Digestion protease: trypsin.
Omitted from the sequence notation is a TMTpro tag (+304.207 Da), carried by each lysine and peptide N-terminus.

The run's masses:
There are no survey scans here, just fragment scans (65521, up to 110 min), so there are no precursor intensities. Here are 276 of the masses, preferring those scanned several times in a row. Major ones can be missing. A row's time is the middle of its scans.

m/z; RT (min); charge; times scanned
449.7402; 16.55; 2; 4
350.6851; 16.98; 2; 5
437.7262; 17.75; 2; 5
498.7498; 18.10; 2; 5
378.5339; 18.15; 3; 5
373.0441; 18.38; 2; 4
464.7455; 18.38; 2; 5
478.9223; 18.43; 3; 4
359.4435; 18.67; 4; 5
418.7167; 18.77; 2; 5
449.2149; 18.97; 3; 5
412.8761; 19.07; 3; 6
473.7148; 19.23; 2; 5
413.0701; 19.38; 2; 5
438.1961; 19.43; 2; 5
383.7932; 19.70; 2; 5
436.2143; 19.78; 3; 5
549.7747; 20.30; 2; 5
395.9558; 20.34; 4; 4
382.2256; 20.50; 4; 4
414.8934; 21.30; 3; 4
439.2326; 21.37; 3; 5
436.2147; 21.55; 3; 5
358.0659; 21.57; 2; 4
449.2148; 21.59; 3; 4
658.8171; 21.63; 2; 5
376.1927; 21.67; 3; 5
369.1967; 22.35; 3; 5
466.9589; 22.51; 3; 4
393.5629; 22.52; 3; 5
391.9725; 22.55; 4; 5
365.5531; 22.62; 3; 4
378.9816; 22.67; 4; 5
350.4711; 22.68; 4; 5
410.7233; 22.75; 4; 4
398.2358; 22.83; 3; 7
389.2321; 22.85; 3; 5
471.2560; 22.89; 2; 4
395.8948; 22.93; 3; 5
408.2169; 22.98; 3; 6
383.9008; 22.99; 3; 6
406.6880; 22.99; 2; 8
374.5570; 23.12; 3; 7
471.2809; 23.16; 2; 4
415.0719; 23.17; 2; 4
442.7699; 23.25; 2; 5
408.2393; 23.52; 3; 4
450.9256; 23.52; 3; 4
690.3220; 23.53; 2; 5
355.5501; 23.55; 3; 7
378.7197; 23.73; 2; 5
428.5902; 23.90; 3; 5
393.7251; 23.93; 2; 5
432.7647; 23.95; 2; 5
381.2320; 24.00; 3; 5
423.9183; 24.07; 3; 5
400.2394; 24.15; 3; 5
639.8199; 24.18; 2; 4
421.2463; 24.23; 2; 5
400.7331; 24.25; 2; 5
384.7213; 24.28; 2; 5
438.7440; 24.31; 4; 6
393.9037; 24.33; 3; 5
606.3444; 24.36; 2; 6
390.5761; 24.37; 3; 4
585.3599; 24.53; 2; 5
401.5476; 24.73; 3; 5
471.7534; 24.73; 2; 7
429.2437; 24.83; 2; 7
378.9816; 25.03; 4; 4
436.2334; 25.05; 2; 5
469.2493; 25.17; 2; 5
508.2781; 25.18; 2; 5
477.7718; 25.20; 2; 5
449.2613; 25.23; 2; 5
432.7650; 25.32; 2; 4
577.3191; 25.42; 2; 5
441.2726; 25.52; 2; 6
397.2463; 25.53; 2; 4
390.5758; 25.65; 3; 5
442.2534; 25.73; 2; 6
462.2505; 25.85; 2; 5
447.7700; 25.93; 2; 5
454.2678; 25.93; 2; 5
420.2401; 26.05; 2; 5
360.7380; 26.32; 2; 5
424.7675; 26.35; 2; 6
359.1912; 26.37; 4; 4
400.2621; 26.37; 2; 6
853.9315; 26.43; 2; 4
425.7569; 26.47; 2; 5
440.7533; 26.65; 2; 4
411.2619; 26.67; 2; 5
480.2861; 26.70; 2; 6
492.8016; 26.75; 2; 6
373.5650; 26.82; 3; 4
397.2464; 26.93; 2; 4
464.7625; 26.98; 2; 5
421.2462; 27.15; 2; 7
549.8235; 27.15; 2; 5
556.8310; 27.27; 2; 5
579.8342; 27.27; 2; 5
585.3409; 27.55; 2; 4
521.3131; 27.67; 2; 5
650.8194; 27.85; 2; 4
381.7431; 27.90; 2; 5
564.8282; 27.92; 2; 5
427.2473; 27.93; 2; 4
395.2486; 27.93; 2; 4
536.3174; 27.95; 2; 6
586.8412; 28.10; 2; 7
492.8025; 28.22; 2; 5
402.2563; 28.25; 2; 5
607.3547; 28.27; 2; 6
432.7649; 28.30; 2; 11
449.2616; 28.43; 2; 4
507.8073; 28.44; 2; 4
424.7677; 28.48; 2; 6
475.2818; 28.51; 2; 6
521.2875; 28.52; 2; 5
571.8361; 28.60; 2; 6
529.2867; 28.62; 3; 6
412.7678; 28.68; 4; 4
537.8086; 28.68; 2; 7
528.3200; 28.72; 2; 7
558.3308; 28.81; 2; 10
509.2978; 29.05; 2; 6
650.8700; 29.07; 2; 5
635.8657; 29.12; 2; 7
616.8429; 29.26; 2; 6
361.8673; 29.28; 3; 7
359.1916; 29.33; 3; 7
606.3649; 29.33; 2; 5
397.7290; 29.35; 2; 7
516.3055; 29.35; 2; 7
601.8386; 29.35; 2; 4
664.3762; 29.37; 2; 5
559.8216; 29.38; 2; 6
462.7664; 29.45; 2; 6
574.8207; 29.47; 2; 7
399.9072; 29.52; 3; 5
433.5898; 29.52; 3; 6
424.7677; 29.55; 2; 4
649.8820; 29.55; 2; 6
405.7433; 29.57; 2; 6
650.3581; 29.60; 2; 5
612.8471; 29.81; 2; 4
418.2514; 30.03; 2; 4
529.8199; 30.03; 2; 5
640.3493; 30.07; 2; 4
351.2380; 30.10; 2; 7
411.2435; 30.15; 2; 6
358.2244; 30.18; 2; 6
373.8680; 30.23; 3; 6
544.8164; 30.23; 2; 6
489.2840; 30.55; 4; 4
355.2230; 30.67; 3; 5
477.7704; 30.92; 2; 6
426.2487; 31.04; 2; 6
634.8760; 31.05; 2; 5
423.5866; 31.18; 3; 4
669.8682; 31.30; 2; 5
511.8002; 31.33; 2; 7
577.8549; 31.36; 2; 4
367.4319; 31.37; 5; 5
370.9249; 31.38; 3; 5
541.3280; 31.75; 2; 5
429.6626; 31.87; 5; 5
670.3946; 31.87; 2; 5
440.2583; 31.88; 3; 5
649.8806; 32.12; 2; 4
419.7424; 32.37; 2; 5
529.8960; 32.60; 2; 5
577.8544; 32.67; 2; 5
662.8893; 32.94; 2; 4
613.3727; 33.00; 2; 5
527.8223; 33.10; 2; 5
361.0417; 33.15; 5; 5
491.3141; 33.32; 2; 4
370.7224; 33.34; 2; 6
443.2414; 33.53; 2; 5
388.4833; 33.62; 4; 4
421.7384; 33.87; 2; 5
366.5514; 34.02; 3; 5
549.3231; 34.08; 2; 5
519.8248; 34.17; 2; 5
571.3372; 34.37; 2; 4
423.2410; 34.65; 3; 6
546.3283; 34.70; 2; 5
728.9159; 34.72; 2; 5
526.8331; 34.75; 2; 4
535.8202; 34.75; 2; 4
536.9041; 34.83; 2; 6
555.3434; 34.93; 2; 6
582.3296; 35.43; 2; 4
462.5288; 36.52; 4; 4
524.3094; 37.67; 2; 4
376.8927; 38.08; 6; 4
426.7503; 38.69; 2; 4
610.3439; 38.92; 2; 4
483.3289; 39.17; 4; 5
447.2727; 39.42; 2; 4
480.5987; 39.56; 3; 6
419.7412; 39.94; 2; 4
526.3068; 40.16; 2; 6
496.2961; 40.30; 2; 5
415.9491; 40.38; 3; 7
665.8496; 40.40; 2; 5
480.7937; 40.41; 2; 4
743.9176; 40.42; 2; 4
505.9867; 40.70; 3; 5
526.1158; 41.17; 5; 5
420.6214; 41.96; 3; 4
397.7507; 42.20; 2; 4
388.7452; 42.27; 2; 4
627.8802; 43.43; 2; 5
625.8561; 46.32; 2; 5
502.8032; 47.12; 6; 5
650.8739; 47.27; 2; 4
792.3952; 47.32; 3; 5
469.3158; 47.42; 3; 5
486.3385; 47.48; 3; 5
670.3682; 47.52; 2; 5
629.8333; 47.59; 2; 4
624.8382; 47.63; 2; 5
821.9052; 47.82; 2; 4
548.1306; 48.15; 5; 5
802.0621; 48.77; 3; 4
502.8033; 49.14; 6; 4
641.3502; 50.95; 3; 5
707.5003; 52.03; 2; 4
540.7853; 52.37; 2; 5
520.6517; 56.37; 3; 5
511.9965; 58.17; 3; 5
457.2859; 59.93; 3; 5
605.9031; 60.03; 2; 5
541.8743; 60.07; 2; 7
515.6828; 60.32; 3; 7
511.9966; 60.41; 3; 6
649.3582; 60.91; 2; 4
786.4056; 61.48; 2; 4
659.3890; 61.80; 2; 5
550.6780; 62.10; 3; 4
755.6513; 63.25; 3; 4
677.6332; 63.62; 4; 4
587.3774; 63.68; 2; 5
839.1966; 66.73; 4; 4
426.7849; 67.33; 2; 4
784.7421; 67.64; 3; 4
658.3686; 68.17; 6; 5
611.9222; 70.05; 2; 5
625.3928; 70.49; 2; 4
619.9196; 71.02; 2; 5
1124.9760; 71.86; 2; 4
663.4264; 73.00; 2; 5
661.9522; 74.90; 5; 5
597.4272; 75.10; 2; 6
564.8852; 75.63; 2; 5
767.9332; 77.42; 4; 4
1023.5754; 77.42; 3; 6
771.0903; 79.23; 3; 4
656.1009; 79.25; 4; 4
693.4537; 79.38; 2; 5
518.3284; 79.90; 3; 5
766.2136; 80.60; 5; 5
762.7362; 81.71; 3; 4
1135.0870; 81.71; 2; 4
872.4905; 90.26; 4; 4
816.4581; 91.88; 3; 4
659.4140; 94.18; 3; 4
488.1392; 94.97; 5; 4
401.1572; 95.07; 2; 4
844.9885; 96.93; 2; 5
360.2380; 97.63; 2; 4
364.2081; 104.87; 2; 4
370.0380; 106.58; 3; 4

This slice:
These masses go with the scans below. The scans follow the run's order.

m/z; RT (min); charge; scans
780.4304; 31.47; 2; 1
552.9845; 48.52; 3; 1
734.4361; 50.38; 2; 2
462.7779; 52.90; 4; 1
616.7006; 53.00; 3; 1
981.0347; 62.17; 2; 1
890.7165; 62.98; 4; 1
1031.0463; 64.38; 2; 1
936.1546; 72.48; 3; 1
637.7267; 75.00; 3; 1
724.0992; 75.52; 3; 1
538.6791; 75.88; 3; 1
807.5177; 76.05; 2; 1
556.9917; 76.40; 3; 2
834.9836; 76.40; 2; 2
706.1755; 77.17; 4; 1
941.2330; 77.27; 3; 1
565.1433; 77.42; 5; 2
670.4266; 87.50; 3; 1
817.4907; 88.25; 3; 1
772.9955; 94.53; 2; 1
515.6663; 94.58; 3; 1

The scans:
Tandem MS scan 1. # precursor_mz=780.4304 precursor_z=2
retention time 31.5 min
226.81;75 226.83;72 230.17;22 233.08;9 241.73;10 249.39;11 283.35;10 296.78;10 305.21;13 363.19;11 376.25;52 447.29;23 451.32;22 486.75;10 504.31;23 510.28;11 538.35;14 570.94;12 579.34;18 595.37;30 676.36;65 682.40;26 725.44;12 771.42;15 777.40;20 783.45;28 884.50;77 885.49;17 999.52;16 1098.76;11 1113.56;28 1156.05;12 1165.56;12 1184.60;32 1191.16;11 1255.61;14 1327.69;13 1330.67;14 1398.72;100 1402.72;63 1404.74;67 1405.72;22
Labelled peaks:
305.21 → whole tag
376.25 → b(1)
447.29 → b(2)
451.32 → y(1)
504.31 → b(3)
538.35 → y(2)
595.37 → y(3)
676.36 → b(5)
682.40 → y(4)
771.42 → p-H2O++
777.40 → b(6)
783.45 → y(5)
884.50 → y(6)
999.52 → y(7)
1113.56 → y(9)
1184.60 → y(10)
Candidate: AAGGN[Deamidated]TTSGSK
Conf.: almost certain

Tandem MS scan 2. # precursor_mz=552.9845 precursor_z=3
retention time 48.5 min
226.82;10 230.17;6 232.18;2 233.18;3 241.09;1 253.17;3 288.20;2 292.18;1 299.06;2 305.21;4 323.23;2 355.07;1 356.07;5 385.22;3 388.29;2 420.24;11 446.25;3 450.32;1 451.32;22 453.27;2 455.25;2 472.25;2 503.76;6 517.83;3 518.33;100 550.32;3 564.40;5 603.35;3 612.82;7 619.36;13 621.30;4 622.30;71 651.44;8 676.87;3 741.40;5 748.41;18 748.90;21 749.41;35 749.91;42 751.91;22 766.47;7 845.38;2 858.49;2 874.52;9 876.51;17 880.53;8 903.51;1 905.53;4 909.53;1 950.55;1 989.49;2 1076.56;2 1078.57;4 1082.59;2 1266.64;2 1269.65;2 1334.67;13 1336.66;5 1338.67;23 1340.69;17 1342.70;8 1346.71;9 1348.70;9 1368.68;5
Labelled peaks:
305.21 → whole tag
385.22 → int. DLR
420.24 → b(1)
446.25 → b(5)++
451.32 → y(1)
453.27 → y(5)-NH3++
472.25 → int. SDLR
503.76 → b(6)++
518.33 → y(6)++
564.40 → y(2)
619.36 → y(8)++
622.30 → b(3)
651.44 → y(3)
766.47 → y(4)
989.49 → b(6)-NH3
Candidate: DSDLRDSIK
Conf.: almost certain

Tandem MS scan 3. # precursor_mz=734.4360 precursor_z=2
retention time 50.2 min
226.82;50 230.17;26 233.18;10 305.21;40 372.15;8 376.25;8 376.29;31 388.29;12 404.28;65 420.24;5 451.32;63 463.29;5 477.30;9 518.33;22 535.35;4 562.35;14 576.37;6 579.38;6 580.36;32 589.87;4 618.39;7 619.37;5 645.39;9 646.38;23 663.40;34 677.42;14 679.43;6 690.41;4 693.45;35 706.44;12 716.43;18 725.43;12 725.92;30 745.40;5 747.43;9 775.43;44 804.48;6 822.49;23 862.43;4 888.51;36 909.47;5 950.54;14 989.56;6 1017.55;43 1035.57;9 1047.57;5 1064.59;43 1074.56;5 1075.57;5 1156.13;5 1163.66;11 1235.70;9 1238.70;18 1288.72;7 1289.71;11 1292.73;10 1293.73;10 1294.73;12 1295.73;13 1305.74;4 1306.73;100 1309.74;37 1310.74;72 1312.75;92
Labelled peaks:
305.21 → whole tag
372.15 → int. NQE
376.29 → a(1)
404.28 → b(1)
451.32 → y(1)
518.33 → b(2)
562.35 → y(2)-H2O
580.36 → y(2)
618.39 → a(3)
646.38 → b(3)
693.45 → y(3)
725.43 → p-H2O++
725.92 → p-NH3++
747.43 → a(4)
775.43 → b(4)
804.48 → y(4)-H2O
822.49 → y(4)
888.51 → b(5)
950.54 → y(5)
989.56 → a(6)
1017.55 → b(6)
1047.57 → y(6)-NH3
1064.59 → y(6)
Candidate: VNQELEK
Conf.: almost certain

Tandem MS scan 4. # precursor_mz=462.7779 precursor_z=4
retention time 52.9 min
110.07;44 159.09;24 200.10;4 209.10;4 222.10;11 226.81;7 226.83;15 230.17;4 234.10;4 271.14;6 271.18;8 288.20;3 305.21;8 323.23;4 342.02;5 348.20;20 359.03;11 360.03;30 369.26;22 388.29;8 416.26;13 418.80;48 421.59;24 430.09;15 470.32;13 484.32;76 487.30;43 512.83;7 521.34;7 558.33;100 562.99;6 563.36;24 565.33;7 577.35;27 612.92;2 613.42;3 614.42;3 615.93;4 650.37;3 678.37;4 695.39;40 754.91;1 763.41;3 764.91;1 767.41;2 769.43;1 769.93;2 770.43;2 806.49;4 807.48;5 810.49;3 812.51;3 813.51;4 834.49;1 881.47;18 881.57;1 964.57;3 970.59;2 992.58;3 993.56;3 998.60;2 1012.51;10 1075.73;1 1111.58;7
Labelled peaks:
110.07 → imm. H
159.09 → imm. W
200.10 → int. AQ
209.10 → int. HA
271.14 → int. AAQ
271.18 → y(2)-NH3
288.20 → y(2)
305.21 → whole tag
348.20 → y(6)++
369.26 → b(1)++
416.26 → y(3)
418.80 → b(2)++
484.32 → b(3)++
487.30 → y(4)
558.33 → y(5)
577.35 → b(4)++
678.37 → y(6)-NH3
695.39 → y(6)
881.47 → y(7)
1012.51 → y(8)
1111.58 → y(9)
Candidate: KVMWHAAQIR
Conf.: almost certain

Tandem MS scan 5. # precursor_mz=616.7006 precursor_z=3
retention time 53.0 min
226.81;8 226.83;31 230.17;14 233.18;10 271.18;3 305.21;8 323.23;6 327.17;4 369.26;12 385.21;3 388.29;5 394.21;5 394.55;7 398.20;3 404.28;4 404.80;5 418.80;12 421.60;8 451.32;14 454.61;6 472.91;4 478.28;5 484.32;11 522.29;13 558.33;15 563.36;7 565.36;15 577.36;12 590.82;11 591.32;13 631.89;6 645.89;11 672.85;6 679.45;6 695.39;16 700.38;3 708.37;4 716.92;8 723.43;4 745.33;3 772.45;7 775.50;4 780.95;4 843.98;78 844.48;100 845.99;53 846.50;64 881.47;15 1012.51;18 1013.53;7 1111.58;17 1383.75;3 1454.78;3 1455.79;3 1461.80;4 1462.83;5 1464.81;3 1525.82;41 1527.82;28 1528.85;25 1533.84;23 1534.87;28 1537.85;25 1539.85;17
Same neutral mass as scan 4, at another charge and at about the same time. Shared peaks include scan 4's b(2)++, b(3)++, b(4)++, y(5), y(6), y(7), y(8) and y(9).
Labelled peaks:
271.18 → y(2)-NH3
305.21 → whole tag
369.26 → b(1)++
418.80 → b(2)++
484.32 → b(3)++
558.33 → y(5)
577.36 → b(4)++
645.89 → b(5)++
695.39 → y(6)
716.92 → b(7)++
780.95 → b(8)++
881.47 → y(7)
1012.51 → y(8)
1111.58 → y(9)
Candidate: KVMWHAAQIR
Conf.: almost certain

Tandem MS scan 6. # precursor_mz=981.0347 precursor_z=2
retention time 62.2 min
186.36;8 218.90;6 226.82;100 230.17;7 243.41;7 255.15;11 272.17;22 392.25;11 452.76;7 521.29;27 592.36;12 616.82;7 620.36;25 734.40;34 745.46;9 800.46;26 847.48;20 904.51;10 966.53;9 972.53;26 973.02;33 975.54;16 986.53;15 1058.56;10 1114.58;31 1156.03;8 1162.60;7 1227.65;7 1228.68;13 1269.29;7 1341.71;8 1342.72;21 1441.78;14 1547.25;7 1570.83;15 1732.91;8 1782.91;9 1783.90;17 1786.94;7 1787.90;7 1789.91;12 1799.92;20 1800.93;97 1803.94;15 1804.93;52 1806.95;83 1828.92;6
Labelled peaks:
255.15 → y(2)-NH3
272.17 → y(2)
392.25 → b(1)
521.29 → b(2)
592.36 → a(3)
620.36 → b(3)
734.40 → b(4)
800.46 → y(8)
847.48 → b(5)
904.51 → b(6)
972.53 → p-NH3++
975.54 → b(7)
986.53 → y(10)
1114.58 → y(12)
1341.71 → y(14)
1786.94 → b(16)
Candidate: SEVNLGAGEAGSVTIPR
Conf.: almost certain

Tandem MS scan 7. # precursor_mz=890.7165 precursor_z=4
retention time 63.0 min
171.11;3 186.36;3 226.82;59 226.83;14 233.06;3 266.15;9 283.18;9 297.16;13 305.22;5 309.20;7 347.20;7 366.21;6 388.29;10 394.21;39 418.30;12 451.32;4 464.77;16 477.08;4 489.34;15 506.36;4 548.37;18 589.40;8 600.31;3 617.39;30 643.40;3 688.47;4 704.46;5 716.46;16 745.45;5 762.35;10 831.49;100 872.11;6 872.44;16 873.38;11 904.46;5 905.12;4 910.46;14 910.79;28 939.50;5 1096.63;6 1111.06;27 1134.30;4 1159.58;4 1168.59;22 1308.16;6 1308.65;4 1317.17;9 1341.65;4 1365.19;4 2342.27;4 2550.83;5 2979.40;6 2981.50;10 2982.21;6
Labelled peaks:
266.15 → int. PPA
297.16 → int. PAQ
305.22 → whole tag
394.21 → int. PPAQ
418.30 → b(1)
489.34 → b(2)
548.37 → y(2)
589.40 → a(3)
617.39 → b(3)
688.47 → a(4)
704.46 → y(4)
716.46 → b(4)
831.49 → b(5)
910.46 → y(22)+++
910.79 → y(22)+++ 13C
939.50 → y(14)++
1096.63 → b(8)
1111.06 → y(17)-H2O++
1159.58 → y(18)-H2O++
1168.59 → y(18)++
1365.19 → y(22)++
Candidate: LAQVDPPAQPTMETQDRVETENTGVKP
Conf.: highly likely

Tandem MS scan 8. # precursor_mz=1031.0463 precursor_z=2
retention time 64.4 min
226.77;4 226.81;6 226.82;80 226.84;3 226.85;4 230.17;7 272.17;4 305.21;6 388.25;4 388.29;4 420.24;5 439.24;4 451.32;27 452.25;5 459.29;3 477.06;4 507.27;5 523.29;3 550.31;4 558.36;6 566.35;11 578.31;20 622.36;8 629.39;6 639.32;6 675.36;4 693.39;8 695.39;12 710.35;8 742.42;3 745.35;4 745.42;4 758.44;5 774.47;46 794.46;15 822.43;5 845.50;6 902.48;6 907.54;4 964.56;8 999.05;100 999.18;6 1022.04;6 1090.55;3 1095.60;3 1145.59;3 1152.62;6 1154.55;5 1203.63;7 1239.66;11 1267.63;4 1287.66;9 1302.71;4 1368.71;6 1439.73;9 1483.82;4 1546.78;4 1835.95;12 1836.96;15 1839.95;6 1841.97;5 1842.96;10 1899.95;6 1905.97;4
Labelled peaks:
305.21 → whole tag
451.32 → y(1)
452.25 → b(1)
459.29 → b(2)-CH4SO
523.29 → b(2)
566.35 → y(2)
622.36 → b(3)
629.39 → b(4)-CH4SO
693.39 → b(4)
695.39 → y(3)
758.44 → b(5)-CH4SO
794.46 → y(4)
822.43 → b(5)
902.48 → b(7)-CH4SO
907.54 → y(5)
964.56 → y(6)
999.05 → p-CH4SO++
1022.04 → p-H2O++
1090.55 → b(9)-CH4SO
1095.60 → y(7)
1152.62 → y(8)
1154.55 → b(9)
1203.63 → b(10)-CH4SO
1239.66 → y(9)
1267.63 → b(10)
1439.73 → y(11)
1546.78 → b(13)-CH4SO
Candidate: M[Oxidation]AVAESGMGIVEDK
Conf.: almost certain

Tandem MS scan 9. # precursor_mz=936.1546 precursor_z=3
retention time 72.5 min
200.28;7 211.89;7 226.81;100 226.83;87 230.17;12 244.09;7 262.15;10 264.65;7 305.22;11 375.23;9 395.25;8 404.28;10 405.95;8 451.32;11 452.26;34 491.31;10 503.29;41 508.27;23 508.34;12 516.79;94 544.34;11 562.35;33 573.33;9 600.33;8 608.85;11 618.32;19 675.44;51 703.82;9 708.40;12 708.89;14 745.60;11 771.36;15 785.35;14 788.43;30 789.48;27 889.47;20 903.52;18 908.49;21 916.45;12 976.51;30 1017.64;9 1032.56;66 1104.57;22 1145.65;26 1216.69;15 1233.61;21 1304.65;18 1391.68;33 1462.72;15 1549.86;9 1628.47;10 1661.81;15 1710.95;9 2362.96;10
Labelled peaks:
244.09 → int. NE
262.15 → y(2)
305.22 → whole tag
375.23 → y(3)
404.28 → b(1)
491.31 → b(2)
503.29 → y(4)
544.34 → b(3)-H2O
562.35 → b(3)
618.32 → y(5)
675.44 → b(4)
788.43 → y(7)
789.48 → b(5)
889.47 → y(8)
903.52 → b(6)
976.51 → y(9)
1032.56 → b(7)
1104.57 → y(10)
1145.65 → b(8)
1216.69 → b(9)
1233.61 → y(11)
1304.65 → y(12)
1391.68 → y(13)
1462.72 → y(14)
1661.81 → y(16)
Candidate: VSALNNEIAQASAEQSTGIDQISR
Conf.: almost certain

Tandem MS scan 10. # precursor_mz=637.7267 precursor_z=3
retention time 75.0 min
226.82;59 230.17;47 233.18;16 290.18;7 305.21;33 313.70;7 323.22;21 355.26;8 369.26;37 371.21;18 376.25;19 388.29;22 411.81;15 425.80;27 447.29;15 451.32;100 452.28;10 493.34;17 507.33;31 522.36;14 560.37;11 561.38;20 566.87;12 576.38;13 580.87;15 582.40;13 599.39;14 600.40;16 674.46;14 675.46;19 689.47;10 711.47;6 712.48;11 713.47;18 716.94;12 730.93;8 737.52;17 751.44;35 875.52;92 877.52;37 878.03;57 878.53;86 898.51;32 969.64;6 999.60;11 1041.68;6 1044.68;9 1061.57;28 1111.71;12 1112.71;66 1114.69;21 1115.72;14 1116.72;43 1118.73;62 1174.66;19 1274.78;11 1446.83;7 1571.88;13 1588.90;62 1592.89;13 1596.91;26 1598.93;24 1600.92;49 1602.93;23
Labelled peaks:
305.21 → whole tag
369.26 → b(1)++
425.80 → b(2)++
451.32 → y(1)
507.33 → b(3)++
580.87 → b(4)++
730.93 → b(6)++
737.52 → b(1)
751.44 → y(3)
898.51 → y(4)
1061.57 → y(5)
1174.66 → y(6)
1274.78 → b(5)
Candidate: KIYFNWK
Conf.: almost certain

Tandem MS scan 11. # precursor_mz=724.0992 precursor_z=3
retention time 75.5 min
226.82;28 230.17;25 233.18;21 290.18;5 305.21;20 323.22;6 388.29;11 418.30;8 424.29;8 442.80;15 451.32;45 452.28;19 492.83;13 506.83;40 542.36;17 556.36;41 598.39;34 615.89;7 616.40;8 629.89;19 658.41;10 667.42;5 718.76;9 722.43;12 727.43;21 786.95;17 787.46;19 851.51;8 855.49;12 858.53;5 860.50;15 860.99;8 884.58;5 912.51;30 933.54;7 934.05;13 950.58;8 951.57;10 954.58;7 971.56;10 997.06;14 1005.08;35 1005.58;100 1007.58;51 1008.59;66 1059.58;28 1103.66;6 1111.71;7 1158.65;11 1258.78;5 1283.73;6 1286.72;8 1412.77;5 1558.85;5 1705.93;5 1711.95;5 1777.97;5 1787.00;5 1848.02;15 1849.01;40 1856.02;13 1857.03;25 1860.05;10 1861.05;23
Labelled peaks:
305.21 → whole tag
424.29 → a(1)
442.80 → b(2)++
451.32 → y(1)
452.28 → b(1)
506.83 → b(3)++
556.36 → b(4)++
598.39 → y(2)
629.89 → b(5)++
658.41 → b(6)++
722.43 → b(7)++
727.43 → y(3)
786.95 → b(8)++
787.46 → b(8)++ 13C
855.49 → y(4)
884.58 → b(2)
912.51 → y(5)
1059.58 → y(6)
1111.71 → b(4)
1158.65 → y(7)
1258.78 → b(5)
Candidate: FKQVFGQEFK
Conf.: almost certain

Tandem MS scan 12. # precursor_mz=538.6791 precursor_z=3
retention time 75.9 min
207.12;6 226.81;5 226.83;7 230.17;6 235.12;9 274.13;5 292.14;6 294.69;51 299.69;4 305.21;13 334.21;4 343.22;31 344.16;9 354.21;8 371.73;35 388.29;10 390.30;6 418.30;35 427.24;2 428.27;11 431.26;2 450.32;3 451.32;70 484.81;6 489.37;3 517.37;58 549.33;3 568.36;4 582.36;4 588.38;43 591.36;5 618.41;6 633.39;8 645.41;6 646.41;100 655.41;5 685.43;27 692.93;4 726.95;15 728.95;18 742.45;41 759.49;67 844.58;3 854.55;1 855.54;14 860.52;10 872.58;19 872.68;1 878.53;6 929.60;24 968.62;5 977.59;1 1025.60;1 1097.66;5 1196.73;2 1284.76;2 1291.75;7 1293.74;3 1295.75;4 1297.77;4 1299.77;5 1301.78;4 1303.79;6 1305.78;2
Labelled peaks:
207.12 → int. PH-CO
235.12 → int. PH
292.14 → int. GPH
294.69 → y(2)++
305.21 → whole tag
343.22 → y(3)++
371.73 → y(4)++
390.30 → a(1)
418.30 → b(1)
428.27 → y(5)++
451.32 → y(1)
484.81 → y(6)++
489.37 → a(2)
517.37 → b(2)
549.33 → y(7)++
582.36 → b(8)++
588.38 → y(2)
618.41 → a(3)
646.41 → b(3)
685.43 → y(3)
742.45 → y(4)
759.49 → b(4)
844.58 → a(5)
855.54 → y(5)
872.58 → b(5)
929.60 → b(6)
968.62 → y(6)
1097.66 → y(7)
1196.73 → y(8)
Candidate: LVELLGPHK
Conf.: almost certain

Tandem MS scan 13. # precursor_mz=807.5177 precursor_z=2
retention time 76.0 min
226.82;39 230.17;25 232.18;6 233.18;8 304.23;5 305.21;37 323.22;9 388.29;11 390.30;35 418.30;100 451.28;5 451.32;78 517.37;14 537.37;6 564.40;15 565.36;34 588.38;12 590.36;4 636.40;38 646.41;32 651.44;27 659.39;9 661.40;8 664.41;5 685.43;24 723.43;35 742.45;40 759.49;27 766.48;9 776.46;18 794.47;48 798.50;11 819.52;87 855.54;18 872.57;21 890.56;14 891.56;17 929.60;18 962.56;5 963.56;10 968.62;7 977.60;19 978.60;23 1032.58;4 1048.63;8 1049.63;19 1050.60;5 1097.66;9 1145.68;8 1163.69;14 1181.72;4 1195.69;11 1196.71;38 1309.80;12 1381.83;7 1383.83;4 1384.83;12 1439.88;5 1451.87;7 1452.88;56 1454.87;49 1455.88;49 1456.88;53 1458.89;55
The same neutral mass as scan 12, at another charge and at about the same time. Recurring here: that scan's b(6), y(1), y(2), y(3), y(4), y(5), y(6) and y(7).
Labelled peaks:
305.21 → whole tag
390.30 → a(1)
418.30 → b(1)
451.32 → y(1)
517.37 → b(2)
588.38 → y(2)
646.41 → b(3)
685.43 → y(3)
742.45 → y(4)
759.49 → b(4)
798.50 → p-H2O++
855.54 → y(5)
872.57 → b(5)
929.60 → b(6)
968.62 → y(6)
1097.66 → y(7)
1163.69 → b(8)
Candidate: LVELLGPHK
Conf.: almost certain

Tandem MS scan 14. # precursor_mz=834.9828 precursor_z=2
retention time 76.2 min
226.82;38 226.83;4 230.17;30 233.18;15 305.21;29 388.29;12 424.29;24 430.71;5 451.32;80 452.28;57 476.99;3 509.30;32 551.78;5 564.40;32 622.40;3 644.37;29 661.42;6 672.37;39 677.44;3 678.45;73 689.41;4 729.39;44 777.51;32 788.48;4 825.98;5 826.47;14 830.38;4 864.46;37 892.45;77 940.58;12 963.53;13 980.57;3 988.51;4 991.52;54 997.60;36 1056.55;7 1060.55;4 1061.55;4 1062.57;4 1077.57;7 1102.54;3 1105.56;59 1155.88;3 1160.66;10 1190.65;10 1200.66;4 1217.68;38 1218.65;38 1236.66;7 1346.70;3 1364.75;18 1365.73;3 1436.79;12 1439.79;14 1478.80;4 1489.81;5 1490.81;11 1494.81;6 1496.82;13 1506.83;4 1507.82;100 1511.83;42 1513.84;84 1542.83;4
Labelled peaks:
305.21 → whole tag
424.29 → a(1)
451.32 → y(1)
452.28 → b(1)
509.30 → b(2)
564.40 → y(2)
644.37 → a(3)
661.42 → y(3)-NH3
672.37 → b(3)
678.45 → y(3)
729.39 → b(4)
777.51 → y(4)
825.98 → p-H2O++
826.47 → p-NH3++
864.46 → a(5)
892.45 → b(5)
940.58 → y(5)
963.53 → a(6)
980.57 → y(6)-NH3
991.52 → b(6)
997.60 → y(6)
1077.57 → a(7)
1105.56 → b(7)
1160.66 → y(7)
1190.65 → a(8)
1217.68 → y(8)
1218.65 → b(8)
Candidate: FGYGYVNLK
Conf.: almost certain

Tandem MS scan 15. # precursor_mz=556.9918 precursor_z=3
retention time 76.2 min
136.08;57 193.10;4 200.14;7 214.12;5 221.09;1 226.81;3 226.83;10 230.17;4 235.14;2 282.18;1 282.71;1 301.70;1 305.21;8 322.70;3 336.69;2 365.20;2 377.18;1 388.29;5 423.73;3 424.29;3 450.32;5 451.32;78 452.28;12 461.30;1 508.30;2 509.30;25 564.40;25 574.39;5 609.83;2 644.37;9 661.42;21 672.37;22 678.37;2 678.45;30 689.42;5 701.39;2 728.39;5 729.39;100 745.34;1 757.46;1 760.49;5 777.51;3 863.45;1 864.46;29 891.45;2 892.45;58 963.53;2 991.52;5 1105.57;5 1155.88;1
The same neutral mass as scan 14, in a different charge state and at about the same time. The peaks in common include that scan's b(4), b(5), b(6), b(7), y(1), y(2), y(3) and y(4).
Labelled peaks:
136.08 → imm. Y
193.10 → int. GY-CO
214.12 → int. VN
221.09 → int. GY
282.71 → y(2)++
305.21 → whole tag
377.18 → int. YVN
424.29 → a(1)
451.32 → y(1)
452.28 → b(1)
509.30 → b(2)
564.40 → y(2)
644.37 → a(3)
661.42 → y(3)-NH3
672.37 → b(3)
678.45 → y(3)
701.39 → a(4)
729.39 → b(4)
760.49 → y(4)-NH3
777.51 → y(4)
864.46 → a(5)
892.45 → b(5)
963.53 → a(6)
991.52 → b(6)
1105.57 → b(7)
Candidate: FGYGYVNLK
Conf.: almost certain

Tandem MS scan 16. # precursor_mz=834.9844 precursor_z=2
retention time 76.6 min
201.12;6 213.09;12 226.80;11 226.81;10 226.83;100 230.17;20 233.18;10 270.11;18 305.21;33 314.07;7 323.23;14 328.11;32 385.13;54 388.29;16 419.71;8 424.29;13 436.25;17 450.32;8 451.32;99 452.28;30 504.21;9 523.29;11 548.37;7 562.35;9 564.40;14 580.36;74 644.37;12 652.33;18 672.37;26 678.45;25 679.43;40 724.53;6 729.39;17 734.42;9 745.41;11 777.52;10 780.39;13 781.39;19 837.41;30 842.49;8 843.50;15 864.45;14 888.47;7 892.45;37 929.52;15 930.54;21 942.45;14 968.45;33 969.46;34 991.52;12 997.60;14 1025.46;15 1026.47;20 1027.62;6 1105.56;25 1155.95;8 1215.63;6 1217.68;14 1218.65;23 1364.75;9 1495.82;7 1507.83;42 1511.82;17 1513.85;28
Same neutral mass as scan 15, in a different charge state and at about the same time. Shared peaks include that scan's b(4), b(5), b(6), b(7), y(1), y(2), y(3) and y(4).
Labelled peaks:
305.21 → whole tag
424.29 → a(1)
451.32 → y(1)
452.28 → b(1)
564.40 → y(2)
644.37 → a(3)
672.37 → b(3)
678.45 → y(3)
729.39 → b(4)
777.52 → y(4)
864.45 → a(5)
892.45 → b(5)
991.52 → b(6)
997.60 → y(6)
1105.56 → b(7)
1217.68 → y(8)
1218.65 → b(8)
Candidate: FGYGYVNLK
Conf.: almost certain
Probably co-isolated: MSEQGMGPDDFASYVEK, charge 3, m/z 833.74; its peaks: b(2) 523.29, y(2) 580.36, b(3) 652.33, y(3) 679.43, b(4) 780.39, b(5) 837.41, y(5) 929.52, b(6) 968.45

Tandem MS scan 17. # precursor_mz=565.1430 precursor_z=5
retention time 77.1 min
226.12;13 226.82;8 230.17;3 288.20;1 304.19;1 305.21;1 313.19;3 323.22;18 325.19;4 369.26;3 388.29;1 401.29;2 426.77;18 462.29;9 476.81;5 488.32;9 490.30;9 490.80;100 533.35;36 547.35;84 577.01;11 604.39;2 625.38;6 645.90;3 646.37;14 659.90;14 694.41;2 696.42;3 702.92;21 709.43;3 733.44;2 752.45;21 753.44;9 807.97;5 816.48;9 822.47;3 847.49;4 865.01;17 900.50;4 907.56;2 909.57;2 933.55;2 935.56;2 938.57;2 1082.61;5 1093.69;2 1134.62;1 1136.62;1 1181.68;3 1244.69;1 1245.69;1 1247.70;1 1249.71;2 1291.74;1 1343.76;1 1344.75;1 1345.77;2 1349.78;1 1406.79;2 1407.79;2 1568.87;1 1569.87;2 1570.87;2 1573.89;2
Labelled peaks:
226.12 → int. PQ
305.21 → whole tag
369.26 → b(1)++
426.77 → b(2)++
462.29 → b(3)++
490.80 → b(4)++
547.35 → b(5)++
577.01 → y(13)+++
659.90 → b(7)++
752.45 → y(11)++
753.44 → b(16)+++
807.97 → y(12)-NH3++
816.48 → y(12)++
865.01 → y(13)++
1093.69 → b(5)
Candidate: KDAGIPQILSFGGHS[Formyl]LIK
Conf.: less likely
Next best: KDAGIPQILS[Formyl]FGGHSLIK, less likely
Localization is not certain.

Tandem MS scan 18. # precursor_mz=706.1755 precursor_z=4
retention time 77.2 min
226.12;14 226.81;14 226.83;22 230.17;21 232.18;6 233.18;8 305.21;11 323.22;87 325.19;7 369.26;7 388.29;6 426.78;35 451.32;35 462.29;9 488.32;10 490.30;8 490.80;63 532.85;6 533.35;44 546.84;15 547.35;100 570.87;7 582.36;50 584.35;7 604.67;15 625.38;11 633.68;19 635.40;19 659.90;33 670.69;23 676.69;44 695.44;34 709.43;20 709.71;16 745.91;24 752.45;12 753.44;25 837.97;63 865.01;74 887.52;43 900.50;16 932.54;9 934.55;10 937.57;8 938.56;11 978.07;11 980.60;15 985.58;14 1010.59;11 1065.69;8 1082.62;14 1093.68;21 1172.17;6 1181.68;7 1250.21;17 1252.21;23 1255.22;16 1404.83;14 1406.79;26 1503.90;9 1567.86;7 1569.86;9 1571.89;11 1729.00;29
Labelled peaks:
305.21 → whole tag
369.26 → b(1)++
426.78 → b(2)++
451.32 → y(1)
462.29 → b(3)++
490.80 → b(4)++
547.35 → b(5)++
659.90 → b(7)++
752.45 → y(11)++
753.44 → b(16)+++
865.01 → y(13)++
932.54 → b(12)++
980.60 → b(4)
1065.69 → a(5)
1093.68 → b(5)
1729.00 → y(13)
Candidate: KDAGIPQILS[Formyl]FGGHSLIK
Conf.: more likely than not
Next best: KDAGIPQILSFGGHS[Formyl]LIK, less likely
Localization is not certain.

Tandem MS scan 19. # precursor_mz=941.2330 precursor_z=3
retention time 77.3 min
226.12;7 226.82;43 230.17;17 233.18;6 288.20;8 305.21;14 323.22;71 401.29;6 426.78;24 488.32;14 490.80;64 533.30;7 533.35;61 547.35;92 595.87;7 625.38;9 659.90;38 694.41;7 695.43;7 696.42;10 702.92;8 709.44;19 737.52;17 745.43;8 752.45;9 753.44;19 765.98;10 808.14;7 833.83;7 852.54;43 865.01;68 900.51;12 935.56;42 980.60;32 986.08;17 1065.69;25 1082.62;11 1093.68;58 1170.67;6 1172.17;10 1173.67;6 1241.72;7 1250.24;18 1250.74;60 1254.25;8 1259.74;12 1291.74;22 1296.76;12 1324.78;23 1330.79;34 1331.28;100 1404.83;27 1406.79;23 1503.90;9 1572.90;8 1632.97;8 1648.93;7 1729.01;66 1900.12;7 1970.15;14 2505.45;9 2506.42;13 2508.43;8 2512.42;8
Labelled peaks:
226.12 → int. PQ
305.21 → whole tag
426.78 → b(2)++
490.80 → b(4)++
547.35 → b(5)++
595.87 → b(6)++
659.90 → b(7)++
737.52 → b(1)
752.45 → y(11)++
852.54 → b(2)
865.01 → y(13)++
935.56 → p-NH3+++
980.60 → b(4)
1065.69 → a(5)
1093.68 → b(5)
1173.67 → y(8)-NH3
1503.90 → y(11)
1729.01 → y(13)
1970.15 → y(16)
Candidate: KDAGIPQILSFGGHS[Formyl]LIK
Conf.: less likely
Next best: KDAGIPQILS[Formyl]FGGHSLIK, less likely
Localization is not certain.

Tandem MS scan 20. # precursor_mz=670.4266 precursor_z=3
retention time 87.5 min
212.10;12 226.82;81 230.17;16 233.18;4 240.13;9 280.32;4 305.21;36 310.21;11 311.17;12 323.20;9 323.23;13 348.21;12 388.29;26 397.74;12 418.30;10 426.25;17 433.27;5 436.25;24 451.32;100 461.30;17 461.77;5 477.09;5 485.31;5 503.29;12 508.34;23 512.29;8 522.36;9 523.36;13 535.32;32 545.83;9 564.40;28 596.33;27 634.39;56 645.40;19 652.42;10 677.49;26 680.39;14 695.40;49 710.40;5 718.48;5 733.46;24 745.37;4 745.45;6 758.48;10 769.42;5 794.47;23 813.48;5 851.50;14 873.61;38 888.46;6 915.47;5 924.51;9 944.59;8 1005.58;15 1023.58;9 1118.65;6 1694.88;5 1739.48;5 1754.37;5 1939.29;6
Labelled peaks:
305.21 → whole tag
310.21 → int. LPV
433.27 → b(1)
451.32 → y(1)
564.40 → y(2)
596.33 → b(2)
677.49 → y(3)
695.40 → b(3)
794.47 → b(4)
851.50 → b(5)
873.61 → y(5)
1005.58 → b(7)-H2O
1023.58 → b(7)
1118.65 → b(8)-H2O
Candidate: QYVVGATLPVLLK
Conf.: almost certain

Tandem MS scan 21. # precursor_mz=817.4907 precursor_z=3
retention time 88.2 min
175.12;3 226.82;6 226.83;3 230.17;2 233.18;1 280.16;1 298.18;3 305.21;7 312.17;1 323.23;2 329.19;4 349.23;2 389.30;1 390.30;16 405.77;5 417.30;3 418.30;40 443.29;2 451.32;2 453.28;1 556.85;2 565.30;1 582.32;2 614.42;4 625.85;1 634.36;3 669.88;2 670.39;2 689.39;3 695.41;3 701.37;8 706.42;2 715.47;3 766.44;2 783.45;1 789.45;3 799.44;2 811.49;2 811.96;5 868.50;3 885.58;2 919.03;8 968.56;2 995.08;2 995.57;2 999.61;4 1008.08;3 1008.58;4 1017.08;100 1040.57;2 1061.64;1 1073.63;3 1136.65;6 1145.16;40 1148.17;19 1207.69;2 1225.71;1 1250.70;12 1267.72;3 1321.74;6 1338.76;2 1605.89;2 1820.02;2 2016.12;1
Labelled peaks:
175.12 → y(1)
280.16 → int. PVT-H2O
298.18 → int. PVT
305.21 → whole tag
312.17 → y(3)-NH3
329.19 → y(3)
390.30 → a(1)
418.30 → b(1)
582.32 → int. PVTLGN
614.42 → b(3)
625.85 → y(11)-NH3++
634.36 → y(11)++
669.88 → y(12)++
670.39 → y(12)++ 13C
701.37 → y(6)
715.47 → b(4)
783.45 → y(14)++
811.49 → p-H2O+++
811.96 → y(15)++
868.50 → y(16)++
885.58 → b(6)
919.03 → y(17)++
968.56 → y(18)++
999.61 → b(7)
1008.08 → y(19)-H2O++
1008.58 → y(19)-NH3++
1017.08 → y(19)++
1040.57 → y(9)-NH3
1061.64 → b(17)++
1250.70 → y(11)-NH3
1267.72 → y(11)
1321.74 → y(12)-NH3
1338.76 → y(12)
1605.89 → y(15)-NH3
1820.02 → y(17)-NH3
2016.12 → y(19)-NH3
Candidate: IPVTLGNIAPLSLRPFQPGR
Conf.: almost certain

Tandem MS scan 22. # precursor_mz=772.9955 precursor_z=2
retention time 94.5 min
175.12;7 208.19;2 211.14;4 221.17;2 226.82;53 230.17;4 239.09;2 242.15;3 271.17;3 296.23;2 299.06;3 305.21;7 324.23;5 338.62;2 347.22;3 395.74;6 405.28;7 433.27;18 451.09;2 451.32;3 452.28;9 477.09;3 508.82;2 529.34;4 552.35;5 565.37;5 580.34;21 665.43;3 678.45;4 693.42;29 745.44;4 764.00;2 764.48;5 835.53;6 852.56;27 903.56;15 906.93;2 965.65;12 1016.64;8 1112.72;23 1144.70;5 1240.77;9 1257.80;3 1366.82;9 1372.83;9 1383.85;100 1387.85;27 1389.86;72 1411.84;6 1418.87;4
Labelled peaks:
175.12 → y(1)
271.17 → y(2)-NH3
305.21 → whole tag
324.23 → int. LPL
405.28 → a(1)
433.27 → b(1)
452.28 → int. PLIQ
529.34 → y(4)
552.35 → a(2)
565.37 → int. PLIQL
580.34 → b(2)
665.43 → a(3)
678.45 → int. PLIQLL
693.42 → b(3)
764.48 → p-NH3++
835.53 → y(7)-NH3
852.56 → y(7)
903.56 → b(5)
965.65 → y(8)
1016.64 → b(6)
1112.72 → y(9)
1144.70 → b(7)
Candidate: QFLPLIQLLR
Conf.: almost certain

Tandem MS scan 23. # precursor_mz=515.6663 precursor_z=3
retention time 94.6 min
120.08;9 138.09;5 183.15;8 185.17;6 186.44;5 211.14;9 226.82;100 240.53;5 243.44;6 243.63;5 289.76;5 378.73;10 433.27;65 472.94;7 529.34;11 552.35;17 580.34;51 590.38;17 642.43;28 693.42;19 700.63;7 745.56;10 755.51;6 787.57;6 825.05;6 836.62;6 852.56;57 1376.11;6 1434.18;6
The same neutral mass as scan 22, at another charge and at about the same time. The peaks in common include scan 22's b(1), b(2), b(3), y(4) and y(7).
Labelled peaks:
120.08 → imm. F
183.15 → int. LP-CO
211.14 → int. LP
433.27 → b(1)
529.34 → y(4)
552.35 → a(2)
580.34 → b(2)
642.43 → y(5)
693.42 → b(3)
755.51 → y(6)
852.56 → y(7)
Candidate: QFLPLIQLLR
Conf.: almost certain

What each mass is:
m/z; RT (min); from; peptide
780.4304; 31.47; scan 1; AAGGN[Deamidated]TTSGSK
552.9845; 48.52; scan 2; DSDLRDSIK
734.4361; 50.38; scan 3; VNQELEK
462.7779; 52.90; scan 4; KVMWHAAQIR
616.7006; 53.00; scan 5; KVMWHAAQIR
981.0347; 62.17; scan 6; SEVNLGAGEAGSVTIPR
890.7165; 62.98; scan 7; LAQVDPPAQPTMETQDRVETENTGVKP
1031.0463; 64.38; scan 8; M[Oxidation]AVAESGMGIVEDK
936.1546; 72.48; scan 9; VSALNNEIAQASAEQSTGIDQISR
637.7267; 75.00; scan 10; KIYFNWK
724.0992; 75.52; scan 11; FKQVFGQEFK
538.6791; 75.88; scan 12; LVELLGPHK
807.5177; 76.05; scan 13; LVELLGPHK
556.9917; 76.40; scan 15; FGYGYVNLK
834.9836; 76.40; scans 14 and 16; FGYGYVNLK
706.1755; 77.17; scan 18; KDAGIPQILS[Formyl]FGGHSLIK (site uncertain)
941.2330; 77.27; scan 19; KDAGIPQILSFGGHS[Formyl]LIK (only a guess)
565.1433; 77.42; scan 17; KDAGIPQILSFGGHS[Formyl]LIK (only a guess)
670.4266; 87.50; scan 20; QYVVGATLPVLLK
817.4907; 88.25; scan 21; IPVTLGNIAPLSLRPFQPGR
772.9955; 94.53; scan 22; QFLPLIQLLR
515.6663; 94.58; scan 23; QFLPLIQLLR